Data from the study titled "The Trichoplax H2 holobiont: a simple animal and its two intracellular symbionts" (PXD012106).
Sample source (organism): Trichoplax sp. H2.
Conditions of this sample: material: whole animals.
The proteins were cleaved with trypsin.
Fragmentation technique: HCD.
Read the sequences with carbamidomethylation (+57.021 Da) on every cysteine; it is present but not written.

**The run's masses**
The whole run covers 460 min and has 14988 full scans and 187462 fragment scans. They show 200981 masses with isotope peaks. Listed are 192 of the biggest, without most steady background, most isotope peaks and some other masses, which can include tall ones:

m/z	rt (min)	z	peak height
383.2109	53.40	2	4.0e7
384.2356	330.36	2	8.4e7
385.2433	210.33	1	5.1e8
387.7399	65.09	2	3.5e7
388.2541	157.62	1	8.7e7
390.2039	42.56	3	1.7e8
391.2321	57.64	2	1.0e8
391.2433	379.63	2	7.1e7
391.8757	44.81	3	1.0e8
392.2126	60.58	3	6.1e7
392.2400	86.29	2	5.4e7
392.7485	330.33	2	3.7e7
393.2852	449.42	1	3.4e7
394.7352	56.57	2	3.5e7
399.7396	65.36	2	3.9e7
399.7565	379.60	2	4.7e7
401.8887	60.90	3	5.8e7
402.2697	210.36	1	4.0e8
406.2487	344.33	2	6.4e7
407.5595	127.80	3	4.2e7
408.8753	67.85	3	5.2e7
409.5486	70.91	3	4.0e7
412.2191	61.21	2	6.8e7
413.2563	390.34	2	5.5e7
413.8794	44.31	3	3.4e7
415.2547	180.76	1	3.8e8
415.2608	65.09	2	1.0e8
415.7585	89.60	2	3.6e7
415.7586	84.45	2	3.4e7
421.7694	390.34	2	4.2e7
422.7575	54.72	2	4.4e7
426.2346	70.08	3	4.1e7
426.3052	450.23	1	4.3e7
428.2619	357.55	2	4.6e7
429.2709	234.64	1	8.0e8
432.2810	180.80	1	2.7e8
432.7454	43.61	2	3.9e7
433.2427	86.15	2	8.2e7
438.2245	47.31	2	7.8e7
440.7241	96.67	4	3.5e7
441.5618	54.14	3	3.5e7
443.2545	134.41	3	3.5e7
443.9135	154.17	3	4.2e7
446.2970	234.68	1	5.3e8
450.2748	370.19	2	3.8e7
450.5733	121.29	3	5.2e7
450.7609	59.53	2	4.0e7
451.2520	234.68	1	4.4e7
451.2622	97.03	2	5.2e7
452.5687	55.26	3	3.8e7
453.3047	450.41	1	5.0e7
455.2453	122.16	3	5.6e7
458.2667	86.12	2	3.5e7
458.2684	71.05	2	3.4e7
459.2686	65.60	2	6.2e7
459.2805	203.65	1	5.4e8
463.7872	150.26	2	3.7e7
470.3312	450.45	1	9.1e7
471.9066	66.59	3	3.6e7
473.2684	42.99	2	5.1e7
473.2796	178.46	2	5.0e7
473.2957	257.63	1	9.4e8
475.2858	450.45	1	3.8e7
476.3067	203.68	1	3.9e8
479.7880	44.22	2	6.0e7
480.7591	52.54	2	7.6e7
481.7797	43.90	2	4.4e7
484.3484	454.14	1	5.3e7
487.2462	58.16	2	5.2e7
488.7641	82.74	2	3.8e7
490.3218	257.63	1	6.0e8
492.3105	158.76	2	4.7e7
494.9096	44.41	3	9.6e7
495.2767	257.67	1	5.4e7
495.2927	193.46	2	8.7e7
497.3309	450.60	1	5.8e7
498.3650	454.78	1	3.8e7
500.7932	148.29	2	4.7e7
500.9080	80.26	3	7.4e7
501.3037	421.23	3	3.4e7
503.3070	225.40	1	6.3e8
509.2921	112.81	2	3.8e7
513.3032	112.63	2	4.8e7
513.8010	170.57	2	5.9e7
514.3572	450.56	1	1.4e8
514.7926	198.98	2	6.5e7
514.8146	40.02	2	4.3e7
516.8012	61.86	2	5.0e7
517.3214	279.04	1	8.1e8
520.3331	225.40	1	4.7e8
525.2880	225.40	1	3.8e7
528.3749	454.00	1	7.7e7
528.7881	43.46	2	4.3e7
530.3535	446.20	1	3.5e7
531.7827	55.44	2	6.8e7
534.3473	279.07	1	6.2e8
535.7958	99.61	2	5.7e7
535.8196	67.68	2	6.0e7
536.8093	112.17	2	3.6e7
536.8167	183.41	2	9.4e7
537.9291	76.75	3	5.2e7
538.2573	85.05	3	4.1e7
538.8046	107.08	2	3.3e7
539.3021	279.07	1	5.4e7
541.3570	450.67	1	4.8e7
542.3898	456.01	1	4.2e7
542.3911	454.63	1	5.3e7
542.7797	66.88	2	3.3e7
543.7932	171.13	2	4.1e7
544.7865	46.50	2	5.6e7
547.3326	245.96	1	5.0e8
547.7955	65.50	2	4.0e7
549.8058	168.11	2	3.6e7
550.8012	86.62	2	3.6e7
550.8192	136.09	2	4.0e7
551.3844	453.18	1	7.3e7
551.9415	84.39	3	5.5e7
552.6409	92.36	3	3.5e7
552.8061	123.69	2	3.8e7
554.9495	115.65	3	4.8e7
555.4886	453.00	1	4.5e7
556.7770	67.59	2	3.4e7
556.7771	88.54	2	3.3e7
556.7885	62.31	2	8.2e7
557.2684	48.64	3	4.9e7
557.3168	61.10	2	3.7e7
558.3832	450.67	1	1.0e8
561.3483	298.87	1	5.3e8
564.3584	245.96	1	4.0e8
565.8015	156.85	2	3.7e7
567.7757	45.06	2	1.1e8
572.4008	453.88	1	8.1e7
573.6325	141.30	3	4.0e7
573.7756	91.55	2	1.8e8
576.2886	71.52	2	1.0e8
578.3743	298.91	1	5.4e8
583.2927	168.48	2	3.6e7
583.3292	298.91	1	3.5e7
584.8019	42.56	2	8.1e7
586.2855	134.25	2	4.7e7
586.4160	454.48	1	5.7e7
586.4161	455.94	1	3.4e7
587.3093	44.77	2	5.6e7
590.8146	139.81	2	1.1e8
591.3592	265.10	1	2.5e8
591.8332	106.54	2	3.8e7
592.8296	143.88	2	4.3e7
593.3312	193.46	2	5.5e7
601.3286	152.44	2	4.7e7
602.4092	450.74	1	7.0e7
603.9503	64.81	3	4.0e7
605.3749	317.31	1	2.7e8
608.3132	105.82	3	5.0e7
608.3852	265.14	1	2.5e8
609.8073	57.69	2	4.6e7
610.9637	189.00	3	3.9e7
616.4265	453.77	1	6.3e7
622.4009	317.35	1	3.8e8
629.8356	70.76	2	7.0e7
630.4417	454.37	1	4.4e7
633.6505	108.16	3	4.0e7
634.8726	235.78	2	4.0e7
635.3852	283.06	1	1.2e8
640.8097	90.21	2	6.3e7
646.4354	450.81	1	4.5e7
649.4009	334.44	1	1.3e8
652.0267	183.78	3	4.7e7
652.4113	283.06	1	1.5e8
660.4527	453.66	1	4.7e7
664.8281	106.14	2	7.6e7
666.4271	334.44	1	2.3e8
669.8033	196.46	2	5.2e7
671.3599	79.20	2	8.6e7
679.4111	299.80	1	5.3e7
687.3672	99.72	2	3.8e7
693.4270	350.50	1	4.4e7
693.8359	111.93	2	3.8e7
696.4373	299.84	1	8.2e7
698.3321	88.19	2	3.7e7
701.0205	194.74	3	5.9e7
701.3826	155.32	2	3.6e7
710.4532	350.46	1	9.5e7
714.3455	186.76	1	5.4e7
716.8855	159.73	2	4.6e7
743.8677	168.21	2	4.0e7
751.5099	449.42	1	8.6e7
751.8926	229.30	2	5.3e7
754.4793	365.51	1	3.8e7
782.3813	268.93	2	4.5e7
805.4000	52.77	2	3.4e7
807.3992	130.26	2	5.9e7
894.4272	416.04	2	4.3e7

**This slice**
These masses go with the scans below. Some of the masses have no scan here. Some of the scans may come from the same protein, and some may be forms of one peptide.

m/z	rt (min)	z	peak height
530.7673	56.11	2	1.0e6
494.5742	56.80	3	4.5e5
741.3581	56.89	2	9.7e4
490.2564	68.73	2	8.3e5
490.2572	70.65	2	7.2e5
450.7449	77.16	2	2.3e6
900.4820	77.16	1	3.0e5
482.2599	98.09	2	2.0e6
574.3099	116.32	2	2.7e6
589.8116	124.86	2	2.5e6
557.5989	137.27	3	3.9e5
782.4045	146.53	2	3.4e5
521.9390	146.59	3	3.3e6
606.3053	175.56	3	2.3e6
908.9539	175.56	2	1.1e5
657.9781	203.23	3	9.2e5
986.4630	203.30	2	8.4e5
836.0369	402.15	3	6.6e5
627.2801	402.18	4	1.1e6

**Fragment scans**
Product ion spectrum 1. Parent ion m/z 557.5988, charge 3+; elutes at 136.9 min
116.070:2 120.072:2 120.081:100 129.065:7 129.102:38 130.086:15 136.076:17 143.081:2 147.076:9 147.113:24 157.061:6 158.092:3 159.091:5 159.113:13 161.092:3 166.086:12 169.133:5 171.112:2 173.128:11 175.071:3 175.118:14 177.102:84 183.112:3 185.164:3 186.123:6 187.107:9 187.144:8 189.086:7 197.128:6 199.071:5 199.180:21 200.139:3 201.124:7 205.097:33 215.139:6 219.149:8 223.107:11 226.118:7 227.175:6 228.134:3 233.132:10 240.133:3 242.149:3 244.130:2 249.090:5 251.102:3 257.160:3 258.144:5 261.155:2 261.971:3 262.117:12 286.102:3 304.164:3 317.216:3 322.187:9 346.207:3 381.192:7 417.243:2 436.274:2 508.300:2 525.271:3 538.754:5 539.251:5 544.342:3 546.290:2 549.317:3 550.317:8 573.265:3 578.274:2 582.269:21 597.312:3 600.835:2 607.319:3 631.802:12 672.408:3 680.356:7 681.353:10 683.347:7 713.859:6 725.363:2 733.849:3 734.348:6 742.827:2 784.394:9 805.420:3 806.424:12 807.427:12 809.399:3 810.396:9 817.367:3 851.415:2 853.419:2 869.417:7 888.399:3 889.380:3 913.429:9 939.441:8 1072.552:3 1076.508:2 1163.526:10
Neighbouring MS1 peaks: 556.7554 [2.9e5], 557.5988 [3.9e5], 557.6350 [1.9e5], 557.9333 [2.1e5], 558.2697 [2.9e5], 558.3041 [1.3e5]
Top candidate: GFGFVSYETHEAAQK
Confidence in the match: 0.99
Explained peaks: imm F (120.081), y1-H2O (129.102), y1-NH3 (130.086), imm Y (136.076), AA internal (143.081), y1 (147.113), VS-CO internal (159.113), a2 (177.102), VS internal (187.107), b2 (205.097), SY-CO internal (223.107), SY internal (251.102), y2-H2O (257.160), y2-NH3 (258.144), b3 (262.117), GFV internal (304.164), y3 (346.207), y4 (417.243), y9^2+ (538.754), y9^2+ 13C (539.251), y5 (546.290), y10-H2O^2+ (573.265), y10^2+ (582.269), y11^2+ (631.802), y6 (683.347), y13^2+ (733.849), y7 (784.394), y8 (913.429), y9 (1076.508), y10 (1163.526)

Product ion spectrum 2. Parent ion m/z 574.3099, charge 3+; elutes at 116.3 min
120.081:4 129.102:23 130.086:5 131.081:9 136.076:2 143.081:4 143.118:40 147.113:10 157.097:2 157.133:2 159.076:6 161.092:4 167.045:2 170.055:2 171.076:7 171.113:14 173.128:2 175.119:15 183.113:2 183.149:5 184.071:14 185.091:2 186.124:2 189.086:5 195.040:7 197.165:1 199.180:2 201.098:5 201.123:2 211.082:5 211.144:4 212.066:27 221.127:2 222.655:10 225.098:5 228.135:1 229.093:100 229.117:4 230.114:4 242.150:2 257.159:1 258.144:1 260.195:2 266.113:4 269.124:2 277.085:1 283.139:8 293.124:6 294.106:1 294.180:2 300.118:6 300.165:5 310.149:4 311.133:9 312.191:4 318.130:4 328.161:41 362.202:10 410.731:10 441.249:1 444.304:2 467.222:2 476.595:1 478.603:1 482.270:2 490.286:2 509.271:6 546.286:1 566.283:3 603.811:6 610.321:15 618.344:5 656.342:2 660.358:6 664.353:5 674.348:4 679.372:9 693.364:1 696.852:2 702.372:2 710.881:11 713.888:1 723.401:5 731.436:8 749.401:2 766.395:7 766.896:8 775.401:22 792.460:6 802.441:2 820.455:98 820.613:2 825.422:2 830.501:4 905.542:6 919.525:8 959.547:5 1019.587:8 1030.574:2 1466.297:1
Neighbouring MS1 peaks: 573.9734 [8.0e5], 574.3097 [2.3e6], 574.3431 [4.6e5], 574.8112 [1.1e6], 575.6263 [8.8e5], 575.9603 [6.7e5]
Top candidate: AVETLNEKEFDLRR as its M+1 isotope
Confidence in the match: 0.90
Explained peaks: imm F (120.081), a2 (143.118), b2 (171.113), y1 (175.119), y3^2+ (222.655), y3 (444.304), y7^2+ (482.270), y9^2+ (603.811), b6-H2O (610.321), y10^2+ (660.358), y11-NH3^2+ (702.372), y11^2+ (710.881), y12-H2O^2+ (766.395), y12-H2O^2+ 13C (766.896), y12^2+ (775.401)

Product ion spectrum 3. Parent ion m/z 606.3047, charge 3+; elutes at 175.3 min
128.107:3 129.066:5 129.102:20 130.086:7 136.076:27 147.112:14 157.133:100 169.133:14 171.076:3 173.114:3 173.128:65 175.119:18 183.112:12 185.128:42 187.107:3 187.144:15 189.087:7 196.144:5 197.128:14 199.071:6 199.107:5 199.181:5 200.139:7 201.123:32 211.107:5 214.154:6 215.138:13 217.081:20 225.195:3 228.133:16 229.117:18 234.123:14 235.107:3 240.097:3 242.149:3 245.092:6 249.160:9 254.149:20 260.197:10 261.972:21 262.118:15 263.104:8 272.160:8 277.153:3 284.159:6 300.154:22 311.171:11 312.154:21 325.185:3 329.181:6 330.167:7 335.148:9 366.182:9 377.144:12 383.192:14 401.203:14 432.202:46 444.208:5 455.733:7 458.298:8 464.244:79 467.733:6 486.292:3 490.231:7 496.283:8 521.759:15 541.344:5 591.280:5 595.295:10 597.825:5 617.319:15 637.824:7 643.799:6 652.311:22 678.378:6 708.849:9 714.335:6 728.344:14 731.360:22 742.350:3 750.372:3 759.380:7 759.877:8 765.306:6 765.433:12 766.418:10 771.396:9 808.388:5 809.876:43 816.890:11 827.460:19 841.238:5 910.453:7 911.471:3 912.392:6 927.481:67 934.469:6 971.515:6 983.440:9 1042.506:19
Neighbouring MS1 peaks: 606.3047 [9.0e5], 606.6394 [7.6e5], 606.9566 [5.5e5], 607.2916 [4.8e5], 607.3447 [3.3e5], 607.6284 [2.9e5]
Top candidate: ALDTLNFDPVNGKPCR
Confidence in the match: 0.99
Explained peaks: a2 (157.133), PV-CO internal (169.133), y1 (175.119), b2 (185.128), TL-CO internal (187.144), DT-CO internal (189.087), PV internal (197.128), DT-H2O internal (199.071), LN-CO internal (200.139), LD-CO internal (201.123), TL internal (215.138), DT internal (217.081), LN internal (228.133), LD internal (229.117), NF-CO internal (234.123), FD-CO internal (235.107), NF internal (262.118), FD internal (263.104), a3 (272.160), b3 (300.154), PVN internal (311.171), DPV internal (312.154), TLN internal (329.181), LDT internal (330.167), y2 (335.148), y6^2+ (366.182), NFD internal (377.144), b4-H2O (383.192), b4 (401.203), y3 (432.202), DTLN internal (444.208), y8-NH3^2+ (455.733), y8^2+ (464.244), LNFD internal (490.231), PVNGK internal (496.283), y9^2+ (521.759), y10^2+ (595.295), y5 (617.319), y11-NH3^2+ (643.799), y11^2+ (652.311), y12^2+ (708.849), y6-NH3 (714.335), y6 (731.360), y13-H2O^2+ (750.372), y13^2+ (759.380), y13^2+ 13C (759.877), y14-NH3^2+ (808.388), y14^2+ (816.890), y8-NH3 (910.453), y8 (927.481), y9 (1042.506)

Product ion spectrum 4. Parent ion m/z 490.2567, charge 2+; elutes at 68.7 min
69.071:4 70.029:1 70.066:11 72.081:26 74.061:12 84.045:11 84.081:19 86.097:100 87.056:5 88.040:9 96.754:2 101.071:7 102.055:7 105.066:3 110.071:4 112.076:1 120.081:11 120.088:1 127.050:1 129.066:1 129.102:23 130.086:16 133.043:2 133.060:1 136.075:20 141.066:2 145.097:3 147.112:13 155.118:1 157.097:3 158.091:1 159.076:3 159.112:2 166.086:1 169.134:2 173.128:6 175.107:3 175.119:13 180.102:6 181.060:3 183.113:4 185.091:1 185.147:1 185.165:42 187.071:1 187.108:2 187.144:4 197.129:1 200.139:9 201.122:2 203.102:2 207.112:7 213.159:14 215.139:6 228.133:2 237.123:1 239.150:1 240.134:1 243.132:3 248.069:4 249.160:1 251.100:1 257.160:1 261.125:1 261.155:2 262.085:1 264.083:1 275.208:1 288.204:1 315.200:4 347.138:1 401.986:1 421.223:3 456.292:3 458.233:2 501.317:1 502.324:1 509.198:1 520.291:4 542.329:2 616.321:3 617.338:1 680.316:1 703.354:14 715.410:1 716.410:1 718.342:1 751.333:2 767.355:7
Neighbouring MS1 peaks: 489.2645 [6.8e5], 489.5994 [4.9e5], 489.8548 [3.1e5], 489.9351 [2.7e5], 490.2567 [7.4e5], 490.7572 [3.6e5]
Top candidate: IVSCVVM(+15.99)R
Confidence in the match: 0.98
Explained peaks: imm V (72.081), imm L/I (86.097), imm C(cam) (133.043), y1-NH3 (158.091), y1 (175.119), a2 (185.165), b2 (213.159), VSC internal (347.138), y3 (421.223), y4-CH4SO (456.292), y4 (520.291), y5-CH4SO (616.321), y5 (680.316), y6-CH4SO (703.354), y6 (767.355)

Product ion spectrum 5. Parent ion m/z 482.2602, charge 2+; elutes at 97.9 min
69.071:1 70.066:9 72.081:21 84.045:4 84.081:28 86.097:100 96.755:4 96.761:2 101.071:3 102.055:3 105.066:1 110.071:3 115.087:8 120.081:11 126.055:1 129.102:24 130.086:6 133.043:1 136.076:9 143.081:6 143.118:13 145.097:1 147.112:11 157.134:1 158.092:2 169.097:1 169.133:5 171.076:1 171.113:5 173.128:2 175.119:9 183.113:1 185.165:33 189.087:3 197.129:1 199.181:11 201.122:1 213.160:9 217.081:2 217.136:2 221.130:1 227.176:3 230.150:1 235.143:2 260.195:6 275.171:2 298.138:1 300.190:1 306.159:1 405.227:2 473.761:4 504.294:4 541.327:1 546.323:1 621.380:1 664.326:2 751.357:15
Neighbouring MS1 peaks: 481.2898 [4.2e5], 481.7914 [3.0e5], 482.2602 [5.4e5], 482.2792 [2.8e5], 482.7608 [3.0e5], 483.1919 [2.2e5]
Against scan 4, this peptide measures about 15.99 Da lighter. Recurring here: scan 4's b2 and y1. Moved by the same mass: scan 4's y3 to 405.227, y4 to 504.294, y5 to 664.326, y6 to 751.357.
Top candidate: IVSCVVMR
Confidence in the match: 0.99
Explained peaks: imm V (72.081), imm L/I (86.097), imm C(cam) (133.043), y1-NH3 (158.092), y1 (175.119), a2 (185.165), b2 (213.160), b3 (300.190), y2 (306.159), y3 (405.227), y4 (504.294), y5 (664.326), y6 (751.357)

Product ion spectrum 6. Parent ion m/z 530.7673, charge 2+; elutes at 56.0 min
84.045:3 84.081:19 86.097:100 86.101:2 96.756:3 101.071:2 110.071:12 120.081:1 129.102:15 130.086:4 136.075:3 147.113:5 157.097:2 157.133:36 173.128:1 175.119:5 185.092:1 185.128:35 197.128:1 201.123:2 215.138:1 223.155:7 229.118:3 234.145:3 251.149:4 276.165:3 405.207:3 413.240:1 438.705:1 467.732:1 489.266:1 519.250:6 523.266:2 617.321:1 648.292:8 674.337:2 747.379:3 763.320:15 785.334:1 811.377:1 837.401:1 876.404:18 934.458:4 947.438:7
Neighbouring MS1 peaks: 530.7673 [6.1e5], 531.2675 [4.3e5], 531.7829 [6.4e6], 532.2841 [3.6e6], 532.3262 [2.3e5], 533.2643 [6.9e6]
Top candidate: IALDENGNSK
Confidence in the match: 0.99
Explained peaks: imm E-H2O (84.045), imm K-NH3 (84.081), imm L/I (86.097), y1-H2O (129.102), y1-NH3 (130.086), y1 (147.113), a2 (157.133), b2 (185.128), LD-CO internal (201.123), LD internal (229.118), y2 (234.145), y4 (405.207), b4 (413.240), y8^2+ (438.705), y5 (519.250), y6 (648.292), y7 (763.320), y8 (876.404), y9 (947.438)

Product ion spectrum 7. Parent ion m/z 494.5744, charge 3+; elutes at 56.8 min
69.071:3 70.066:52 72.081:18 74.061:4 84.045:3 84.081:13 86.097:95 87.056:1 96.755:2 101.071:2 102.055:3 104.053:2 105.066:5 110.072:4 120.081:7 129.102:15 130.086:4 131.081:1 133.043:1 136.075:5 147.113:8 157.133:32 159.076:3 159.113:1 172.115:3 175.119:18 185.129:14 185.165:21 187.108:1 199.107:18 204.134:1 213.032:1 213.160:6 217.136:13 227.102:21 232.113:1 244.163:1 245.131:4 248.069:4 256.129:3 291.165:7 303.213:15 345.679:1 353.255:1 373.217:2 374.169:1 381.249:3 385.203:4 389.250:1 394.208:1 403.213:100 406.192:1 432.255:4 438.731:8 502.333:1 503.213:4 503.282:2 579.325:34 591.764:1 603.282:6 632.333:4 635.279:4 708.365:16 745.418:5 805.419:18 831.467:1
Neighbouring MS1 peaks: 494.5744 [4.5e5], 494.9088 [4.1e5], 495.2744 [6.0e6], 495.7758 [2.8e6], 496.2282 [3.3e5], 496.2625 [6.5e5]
Top candidate: IVSCVVM(+15.99)RDDSGK
Confidence in the match: 0.99
Explained peaks: imm V (72.081), y1^2+ (74.061), imm K-NH3 (84.081), imm L/I (86.097), imm M (104.053), y1-H2O (129.102), y1-NH3 (130.086), imm C(cam) (133.043), y1 (147.113), a2 (185.165), y2-NH3 (187.108), y2 (204.134), b2 (213.160), y3 (291.165), VM(+15.99)R internal (403.213), y4 (406.192), y5-H2O (503.213), y10^2+ (591.764), y11-CH4SO^2+ (603.282), y11^2+ (635.279)
Another precursor seems to contribute: LAPEFEKR, 2+, precursor 495.27. Ions: y1 (175.119), b2 (185.129), y2 (303.213), y3 (432.255), y4 (579.325), y5 (708.365), y6 (805.419)

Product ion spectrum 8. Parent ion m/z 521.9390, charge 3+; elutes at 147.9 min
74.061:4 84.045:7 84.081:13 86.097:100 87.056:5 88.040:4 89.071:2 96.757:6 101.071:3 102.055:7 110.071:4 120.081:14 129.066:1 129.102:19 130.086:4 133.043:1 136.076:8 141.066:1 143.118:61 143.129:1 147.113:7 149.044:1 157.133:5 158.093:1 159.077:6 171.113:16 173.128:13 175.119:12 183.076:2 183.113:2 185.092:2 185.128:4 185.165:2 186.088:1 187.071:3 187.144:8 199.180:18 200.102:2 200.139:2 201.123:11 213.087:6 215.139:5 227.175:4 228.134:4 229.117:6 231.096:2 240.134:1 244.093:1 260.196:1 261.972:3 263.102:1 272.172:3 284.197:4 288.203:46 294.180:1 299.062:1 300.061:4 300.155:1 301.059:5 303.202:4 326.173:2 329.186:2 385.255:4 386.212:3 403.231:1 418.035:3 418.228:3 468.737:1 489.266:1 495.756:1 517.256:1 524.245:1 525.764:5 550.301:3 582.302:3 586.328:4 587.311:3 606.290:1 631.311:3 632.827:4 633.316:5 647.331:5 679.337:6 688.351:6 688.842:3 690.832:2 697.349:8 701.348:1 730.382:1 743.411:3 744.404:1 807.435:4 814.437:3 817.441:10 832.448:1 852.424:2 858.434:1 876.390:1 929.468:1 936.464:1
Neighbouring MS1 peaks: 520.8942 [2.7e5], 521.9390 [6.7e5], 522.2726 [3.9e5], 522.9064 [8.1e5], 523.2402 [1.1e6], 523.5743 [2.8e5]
Top candidate: AVETLNEKEFDLR
Confidence in the match: 0.99
Explained peaks: imm T (74.061), imm E-H2O (84.045), imm K-NH3 (84.081), imm L/I (86.097), imm N (87.056), imm D (88.040), imm E (102.055), imm F (120.081), a2 (143.118), y1-NH3 (158.093), b2 (171.113), y1 (175.119), TL-CO internal (187.144), LN-CO internal (200.139), VE-CO internal (201.123), ET-H2O internal (213.087), TL internal (215.139), LN internal (228.134), VE internal (229.117), ET internal (231.096), NE internal (244.093), FD internal (263.102), y2 (288.203), b3 (300.155), y3 (403.231), y7^2+ (468.737), y8-NH3^2+ (517.256), y8^2+ (525.764), y4 (550.301), y9^2+ (582.302), y10^2+ (632.827), y5 (679.337), y11-H2O^2+ (688.351), y11-NH3^2+ (688.842), y11^2+ (697.349), y6 (807.435), y7 (936.464)

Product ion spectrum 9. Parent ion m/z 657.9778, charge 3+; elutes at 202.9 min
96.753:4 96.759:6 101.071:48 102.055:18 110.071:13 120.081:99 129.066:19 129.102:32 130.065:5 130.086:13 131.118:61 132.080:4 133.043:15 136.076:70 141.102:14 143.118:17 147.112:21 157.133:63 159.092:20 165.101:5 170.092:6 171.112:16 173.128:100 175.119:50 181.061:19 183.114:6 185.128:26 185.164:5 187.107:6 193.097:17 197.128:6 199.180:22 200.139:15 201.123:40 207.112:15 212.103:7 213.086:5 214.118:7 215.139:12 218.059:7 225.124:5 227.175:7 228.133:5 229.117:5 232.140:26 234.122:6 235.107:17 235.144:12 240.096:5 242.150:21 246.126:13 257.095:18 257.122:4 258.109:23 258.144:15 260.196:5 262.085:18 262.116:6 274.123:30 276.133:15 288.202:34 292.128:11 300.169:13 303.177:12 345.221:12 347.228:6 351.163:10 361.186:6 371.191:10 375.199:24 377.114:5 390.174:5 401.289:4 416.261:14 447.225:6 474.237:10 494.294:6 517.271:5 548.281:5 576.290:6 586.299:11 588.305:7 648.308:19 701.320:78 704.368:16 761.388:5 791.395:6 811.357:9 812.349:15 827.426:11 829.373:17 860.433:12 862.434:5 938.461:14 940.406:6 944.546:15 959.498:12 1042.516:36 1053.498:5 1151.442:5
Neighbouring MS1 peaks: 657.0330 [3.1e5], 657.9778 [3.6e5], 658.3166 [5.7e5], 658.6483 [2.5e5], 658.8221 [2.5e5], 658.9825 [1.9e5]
Top candidate: SLGYAYVNFQQPNDAER
Confidence in the match: 0.90
Explained peaks: imm Q (101.071), imm E (102.055), imm F (120.081), imm Y (136.076), a2 (173.128), y1 (175.119), b2-H2O (183.114), b2 (201.123), b3 (258.144), GYA internal (292.128), y6^2+ (351.163), VNF internal (361.186), y3 (375.199), NFQ internal (390.174), b5-H2O (474.237), y6 (701.320), y7-NH3 (812.349), y7 (829.373), y8-NH3 (940.406)

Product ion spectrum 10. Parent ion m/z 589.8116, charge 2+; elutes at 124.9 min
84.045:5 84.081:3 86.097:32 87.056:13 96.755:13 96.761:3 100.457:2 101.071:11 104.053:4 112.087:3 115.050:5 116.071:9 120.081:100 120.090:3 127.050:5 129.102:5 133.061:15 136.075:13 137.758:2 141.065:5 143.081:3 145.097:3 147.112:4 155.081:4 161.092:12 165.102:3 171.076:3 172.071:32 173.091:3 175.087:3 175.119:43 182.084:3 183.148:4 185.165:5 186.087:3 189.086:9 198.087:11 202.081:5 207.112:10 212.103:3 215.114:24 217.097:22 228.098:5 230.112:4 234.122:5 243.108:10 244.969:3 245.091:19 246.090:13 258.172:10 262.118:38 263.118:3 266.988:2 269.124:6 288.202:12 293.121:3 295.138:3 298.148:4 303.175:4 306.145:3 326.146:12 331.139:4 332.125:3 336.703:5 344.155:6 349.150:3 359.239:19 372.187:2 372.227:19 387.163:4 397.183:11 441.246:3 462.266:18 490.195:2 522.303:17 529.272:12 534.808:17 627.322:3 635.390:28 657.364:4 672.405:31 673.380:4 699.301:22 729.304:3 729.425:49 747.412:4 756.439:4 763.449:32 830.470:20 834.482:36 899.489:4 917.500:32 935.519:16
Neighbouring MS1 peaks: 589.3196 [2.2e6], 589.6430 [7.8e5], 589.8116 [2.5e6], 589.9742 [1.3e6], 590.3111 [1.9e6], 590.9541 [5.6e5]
Top candidate: FNSTGPISSIR
Confidence in the match: 0.99
Explained peaks: imm L/I (86.097), imm N (87.056), imm R-NH3 (112.087), imm F (120.081), y1 (175.119), a2 (234.122), b2-NH3 (245.091), b2 (262.118), y2 (288.202), b3-H2O (331.139), b3-NH3 (332.125), y6^2+ (336.703), b3 (349.150), y4 (462.266), b5-NH3 (490.195), y6 (672.405), y7 (729.425), y8 (830.470), y9-H2O (899.489), y9 (917.500)
Another precursor seems to contribute: GGGATAQLYAIR, 2+, precursor 589.32. Ions: b2 (115.050), b3 (172.071), b4 (243.108), b5 (344.155), y3 (359.239), y4 (522.303), y5 (635.390), y6 (763.449), y7 (834.482)

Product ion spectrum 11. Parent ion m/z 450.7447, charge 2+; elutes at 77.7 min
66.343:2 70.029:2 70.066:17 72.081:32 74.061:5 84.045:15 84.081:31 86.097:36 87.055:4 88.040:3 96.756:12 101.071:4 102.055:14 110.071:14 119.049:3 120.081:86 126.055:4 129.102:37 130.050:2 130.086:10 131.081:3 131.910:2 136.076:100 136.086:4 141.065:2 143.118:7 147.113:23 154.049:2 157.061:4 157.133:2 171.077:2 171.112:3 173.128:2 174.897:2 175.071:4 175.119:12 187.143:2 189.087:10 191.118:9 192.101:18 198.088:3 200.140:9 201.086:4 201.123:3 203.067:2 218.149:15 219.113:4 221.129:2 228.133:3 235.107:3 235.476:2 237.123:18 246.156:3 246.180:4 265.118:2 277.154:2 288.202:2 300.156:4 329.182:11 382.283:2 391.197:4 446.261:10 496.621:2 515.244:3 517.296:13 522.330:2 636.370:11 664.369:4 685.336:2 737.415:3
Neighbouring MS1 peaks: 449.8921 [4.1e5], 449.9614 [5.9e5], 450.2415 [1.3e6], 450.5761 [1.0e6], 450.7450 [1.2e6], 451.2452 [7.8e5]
Top candidate: YTNLYVK
Confidence in the match: 0.95
Explained peaks: imm V (72.081), imm T (74.061), imm K-NH3 (84.081), imm L/I (86.097), imm N (87.055), y1-H2O (129.102), y1-NH3 (130.086), imm Y (136.076), y1 (147.113), a2 (237.123), y2 (246.180), b2 (265.118), TNL internal (329.182), NLY internal (391.197), y4 (522.330), y5 (636.370), y6 (737.415)

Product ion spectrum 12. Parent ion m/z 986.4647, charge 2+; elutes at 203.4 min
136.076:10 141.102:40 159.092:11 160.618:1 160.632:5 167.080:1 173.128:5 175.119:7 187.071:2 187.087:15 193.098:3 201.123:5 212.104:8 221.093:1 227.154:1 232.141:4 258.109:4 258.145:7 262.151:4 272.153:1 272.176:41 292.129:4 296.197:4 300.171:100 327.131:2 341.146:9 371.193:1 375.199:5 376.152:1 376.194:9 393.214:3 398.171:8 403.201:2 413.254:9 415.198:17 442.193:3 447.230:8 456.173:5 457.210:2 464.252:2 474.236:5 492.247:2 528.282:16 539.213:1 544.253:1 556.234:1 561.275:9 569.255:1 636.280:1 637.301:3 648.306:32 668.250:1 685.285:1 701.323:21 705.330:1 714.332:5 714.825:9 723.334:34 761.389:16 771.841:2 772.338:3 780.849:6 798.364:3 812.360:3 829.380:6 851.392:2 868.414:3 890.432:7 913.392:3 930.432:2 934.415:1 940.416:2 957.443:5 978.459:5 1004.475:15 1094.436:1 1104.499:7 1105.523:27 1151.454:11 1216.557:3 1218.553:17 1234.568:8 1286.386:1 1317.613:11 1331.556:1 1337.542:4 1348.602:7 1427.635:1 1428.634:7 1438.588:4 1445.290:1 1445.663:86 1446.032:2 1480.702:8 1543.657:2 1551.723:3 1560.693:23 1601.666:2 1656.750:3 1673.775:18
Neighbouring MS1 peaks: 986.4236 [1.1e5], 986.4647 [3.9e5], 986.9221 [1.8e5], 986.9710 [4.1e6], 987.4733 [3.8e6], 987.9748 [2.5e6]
Same neutral mass as scan 9, at another charge and at about the same time. Recurring here: that scan's b2, b3, y1, y3, y6 and y7.
Top candidate: SLGYAYVNFQQPNDAER
Confidence in the match: 0.99
Explained peaks: imm Y (136.076), a2 (173.128), y1 (175.119), b2 (201.123), b3 (258.145), y3 (375.199), b4-H2O (403.201), a5 (464.252), b5-H2O (474.236), b5 (492.247), b6-H2O (637.301), y6 (701.323), y7-NH3 (812.360), y7 (829.380), b8-NH3 (851.392), b8 (868.414), y8-NH3 (940.416), y8 (957.443), y9 (1104.499), y10 (1218.553), y11 (1317.613), y13 (1551.723)
Another precursor seems to contribute: IWLDPNETNEISNANSR, 2+, precursor 986.97. Ions: y2 (262.151), b2 (300.171), y3 (376.194), b3 (413.254), y4 (447.230), b4 (528.282), y5 (561.275), y6 (648.306), y7 (761.389), y8 (890.432), y9 (1004.475), y10 (1105.523), y11 (1234.568), y12 (1348.602), y13 (1445.663), y14 (1560.693), y15 (1673.775)

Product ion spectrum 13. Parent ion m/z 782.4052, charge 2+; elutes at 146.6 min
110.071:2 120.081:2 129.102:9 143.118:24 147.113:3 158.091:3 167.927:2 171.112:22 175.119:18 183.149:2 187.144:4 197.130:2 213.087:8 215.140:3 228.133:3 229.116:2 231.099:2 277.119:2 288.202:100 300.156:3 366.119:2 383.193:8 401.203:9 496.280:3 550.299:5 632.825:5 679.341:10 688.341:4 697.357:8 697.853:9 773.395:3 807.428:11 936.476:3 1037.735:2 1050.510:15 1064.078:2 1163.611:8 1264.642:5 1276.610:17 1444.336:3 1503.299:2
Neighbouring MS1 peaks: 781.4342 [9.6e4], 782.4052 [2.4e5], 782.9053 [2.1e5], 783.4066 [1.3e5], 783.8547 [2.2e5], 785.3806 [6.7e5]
Same neutral mass as scan 8, in a different charge state. Shared peaks include that scan's y1, y2, y4, y5, y6, y7, y10^2+ and y11^2+.
Top candidate: AVETLNEKEFDLR
Confidence in the match: 0.99
Explained peaks: imm F (120.081), a2 (143.118), y1-NH3 (158.091), b2 (171.112), y1 (175.119), TL-CO internal (187.144), TL-H2O internal (197.130), ET-H2O internal (213.087), TL internal (215.140), LN internal (228.133), VE internal (229.116), ET internal (231.099), EF internal (277.119), y2 (288.202), b3 (300.156), b4-H2O (383.193), b4 (401.203), b5-H2O (496.280), y4 (550.299), y10^2+ (632.825), y5 (679.341), y11-H2O^2+ (688.341), y11^2+ (697.357), y11^2+ 13C (697.853), prec-H2O^2+ (773.395), y6 (807.428), y7 (936.476), y8 (1050.510), y9 (1163.611), y10 (1264.642), b11 (1276.610)

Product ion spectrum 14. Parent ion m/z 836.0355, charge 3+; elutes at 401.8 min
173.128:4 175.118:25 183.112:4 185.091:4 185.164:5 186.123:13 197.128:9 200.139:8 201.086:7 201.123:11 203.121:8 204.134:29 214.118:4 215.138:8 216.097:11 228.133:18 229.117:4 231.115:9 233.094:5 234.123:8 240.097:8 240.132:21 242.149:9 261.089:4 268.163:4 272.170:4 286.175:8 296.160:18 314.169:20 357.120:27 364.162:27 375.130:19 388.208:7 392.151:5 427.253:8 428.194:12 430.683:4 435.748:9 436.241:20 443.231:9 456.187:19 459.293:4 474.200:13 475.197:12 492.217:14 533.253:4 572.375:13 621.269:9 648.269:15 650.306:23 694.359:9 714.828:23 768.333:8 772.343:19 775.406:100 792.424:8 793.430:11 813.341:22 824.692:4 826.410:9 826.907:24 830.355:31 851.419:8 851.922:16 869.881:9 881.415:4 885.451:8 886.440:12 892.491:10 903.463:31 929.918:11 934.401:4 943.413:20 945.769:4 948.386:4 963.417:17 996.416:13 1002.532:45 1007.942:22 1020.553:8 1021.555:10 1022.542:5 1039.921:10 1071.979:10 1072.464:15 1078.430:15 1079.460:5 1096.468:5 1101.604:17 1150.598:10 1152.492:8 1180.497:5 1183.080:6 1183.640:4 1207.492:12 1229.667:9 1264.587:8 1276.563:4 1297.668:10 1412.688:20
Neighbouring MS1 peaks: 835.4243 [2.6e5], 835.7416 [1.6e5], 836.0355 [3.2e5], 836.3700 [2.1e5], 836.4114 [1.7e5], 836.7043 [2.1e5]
Top candidate: NFRDDISDDEFRDLFEQCGK
Confidence in the match: 0.99
Explained peaks: y2-H2O (186.123), y2 (204.134), a2 (234.123), y3 (364.162), y4-NH3 (475.197), y4 (492.217), b4 (533.253), y5 (621.269), b5 (648.269), y10^2+ (650.306), y11^2+ (714.828), y6 (768.333), y12^2+ (772.343), b13^2+ (813.341), prec-NH3^3+ (830.355), b14^2+ (869.881), y7 (881.415), y15^2+ (929.918), b15-H2O^2+ (934.401), b15^2+ (943.413), b8 (963.417), b16^2+ (1007.942), b17^2+ (1071.979), b9 (1078.430), b19^2+ (1180.497), b10 (1207.492)

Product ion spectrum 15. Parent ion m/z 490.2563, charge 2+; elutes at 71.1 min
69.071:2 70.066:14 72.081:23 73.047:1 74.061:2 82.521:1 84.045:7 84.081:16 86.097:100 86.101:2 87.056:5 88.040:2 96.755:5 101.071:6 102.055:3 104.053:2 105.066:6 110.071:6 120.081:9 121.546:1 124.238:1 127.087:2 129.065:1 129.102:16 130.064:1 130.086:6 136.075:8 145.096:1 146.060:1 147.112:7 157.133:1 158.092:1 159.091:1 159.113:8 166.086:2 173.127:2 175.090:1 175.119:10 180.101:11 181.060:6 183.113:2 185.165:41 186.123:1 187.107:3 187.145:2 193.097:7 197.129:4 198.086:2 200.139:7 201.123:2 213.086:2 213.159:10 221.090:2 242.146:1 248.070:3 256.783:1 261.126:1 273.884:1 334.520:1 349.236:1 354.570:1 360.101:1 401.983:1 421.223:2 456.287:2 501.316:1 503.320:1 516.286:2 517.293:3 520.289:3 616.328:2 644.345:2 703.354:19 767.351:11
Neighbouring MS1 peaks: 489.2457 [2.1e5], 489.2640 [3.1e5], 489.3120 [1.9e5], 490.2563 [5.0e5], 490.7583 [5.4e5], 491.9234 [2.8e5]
The same precursor as scan 4, but 2 min later. Recurring here: that scan's b2, y1, y3, y4 and y6.
Top candidate: IVSCVVM(+15.99)R
Confidence in the match: 0.90
Explained peaks: imm V (72.081), imm L/I (86.097), imm M (104.053), y1-NH3 (158.092), VS-CO internal (159.113), y1 (175.119), a2 (185.165), VS internal (187.107), b2 (213.159), SC internal (248.070), y3 (421.223), y4 (520.289), y6-CH4SO (703.354), y6 (767.351)

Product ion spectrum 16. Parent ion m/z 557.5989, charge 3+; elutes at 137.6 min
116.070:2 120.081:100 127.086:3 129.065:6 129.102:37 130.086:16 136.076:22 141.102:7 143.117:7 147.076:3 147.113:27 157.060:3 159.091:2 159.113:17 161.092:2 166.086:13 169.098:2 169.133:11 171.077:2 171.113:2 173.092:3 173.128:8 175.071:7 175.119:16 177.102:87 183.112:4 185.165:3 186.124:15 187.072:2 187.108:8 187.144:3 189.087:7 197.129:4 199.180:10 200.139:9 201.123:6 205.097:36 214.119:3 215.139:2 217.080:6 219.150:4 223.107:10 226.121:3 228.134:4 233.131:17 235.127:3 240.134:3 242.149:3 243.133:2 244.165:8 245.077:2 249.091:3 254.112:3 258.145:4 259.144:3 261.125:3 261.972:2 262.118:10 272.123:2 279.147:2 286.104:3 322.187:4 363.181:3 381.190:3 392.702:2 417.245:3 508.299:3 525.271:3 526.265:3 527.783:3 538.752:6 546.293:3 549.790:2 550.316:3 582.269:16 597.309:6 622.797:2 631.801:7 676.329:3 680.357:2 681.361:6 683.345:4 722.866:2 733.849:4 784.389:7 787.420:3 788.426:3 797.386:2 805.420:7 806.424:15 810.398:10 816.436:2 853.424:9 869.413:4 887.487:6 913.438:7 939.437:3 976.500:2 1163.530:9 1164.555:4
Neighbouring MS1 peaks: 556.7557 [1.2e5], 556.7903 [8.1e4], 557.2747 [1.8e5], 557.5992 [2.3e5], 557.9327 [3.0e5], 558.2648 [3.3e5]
The same precursor as scan 1. The peaks in common include scan 1's y6, y7, y8, y9^2+, y10, y10^2+, y11^2+ and y13^2+.
Top candidate: GFGFVSYETHEAAQK
Confidence in the match: 0.99
Explained peaks: imm F (120.081), y1-H2O (129.102), y1-NH3 (130.086), imm Y (136.076), y1 (147.113), VS-CO internal (159.113), VS-H2O internal (169.098), a2 (177.102), VS internal (187.108), b2 (205.097), EAA-H2O internal (254.112), y2-NH3 (258.145), b3 (262.118), EAA internal (272.123), y7^2+ (392.702), y4 (417.245), y9^2+ (538.752), y5 (546.293), y10^2+ (582.269), y11-H2O^2+ (622.797), y11^2+ (631.801), y6 (683.345), y13^2+ (733.849), y7 (784.389), y8 (913.438), y10 (1163.530)

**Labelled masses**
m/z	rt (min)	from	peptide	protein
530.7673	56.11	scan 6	IALDENGNSK	Polyadenylate-binding protein (B3S125)
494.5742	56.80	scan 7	IVSCVVM(+15.99)RDDSGK	Polyadenylate-binding protein (B3S125)
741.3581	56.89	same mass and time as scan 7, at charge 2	IVSCVVM(+15.99)RDDSGK	Polyadenylate-binding protein (B3S125)
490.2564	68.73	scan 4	IVSCVVM(+15.99)R	Polyadenylate-binding protein (B3S125)
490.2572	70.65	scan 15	IVSCVVM(+15.99)R	Polyadenylate-binding protein (B3S125)
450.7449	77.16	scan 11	YTNLYVK	Polyadenylate-binding protein (B3S125)
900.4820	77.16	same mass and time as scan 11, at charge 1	YTNLYVK	Polyadenylate-binding protein (B3S125)
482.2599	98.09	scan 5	IVSCVVMR	Polyadenylate-binding protein (B3S125)
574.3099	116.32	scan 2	AVETLNEKEFDLRR as its M+1 isotope	Polyadenylate-binding protein (B3S125)
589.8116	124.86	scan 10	FNSTGPISSIR	Polyadenylate-binding protein (B3S125)
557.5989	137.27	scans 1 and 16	GFGFVSYETHEAAQK	Polyadenylate-binding protein (B3S125)
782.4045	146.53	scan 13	AVETLNEKEFDLR	Polyadenylate-binding protein (B3S125)
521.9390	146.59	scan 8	AVETLNEKEFDLR	Polyadenylate-binding protein (B3S125)
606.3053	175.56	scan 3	ALDTLNFDPVNGKPCR	Polyadenylate-binding protein (B3S125)
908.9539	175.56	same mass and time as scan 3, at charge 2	ALDTLNFDPVNGKPCR	Polyadenylate-binding protein (B3S125)
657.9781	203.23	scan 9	SLGYAYVNFQQPNDAER	Polyadenylate-binding protein (B3S125)
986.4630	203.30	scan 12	SLGYAYVNFQQPNDAER	Polyadenylate-binding protein (B3S125)
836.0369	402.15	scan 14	NFRDDISDDEFRDLFEQCGK	Polyadenylate-binding protein (B3S125)
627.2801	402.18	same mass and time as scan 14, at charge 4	NFRDDISDDEFRDLFEQCGK	Polyadenylate-binding protein (B3S125)

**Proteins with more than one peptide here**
- Scans 1, 2, 3, 4, 5, 6, 7, 8, 9, 10, 11, 12, 13, 14, 15 and 16: 11 peptides of Polyadenylate-binding protein (TRIADDRAFT_27786, B3S125, Trichoplax adhaerens). These scans cover residues 39-49, 59-91, 138-147, 199-238 and 241-269 of its 622 residues.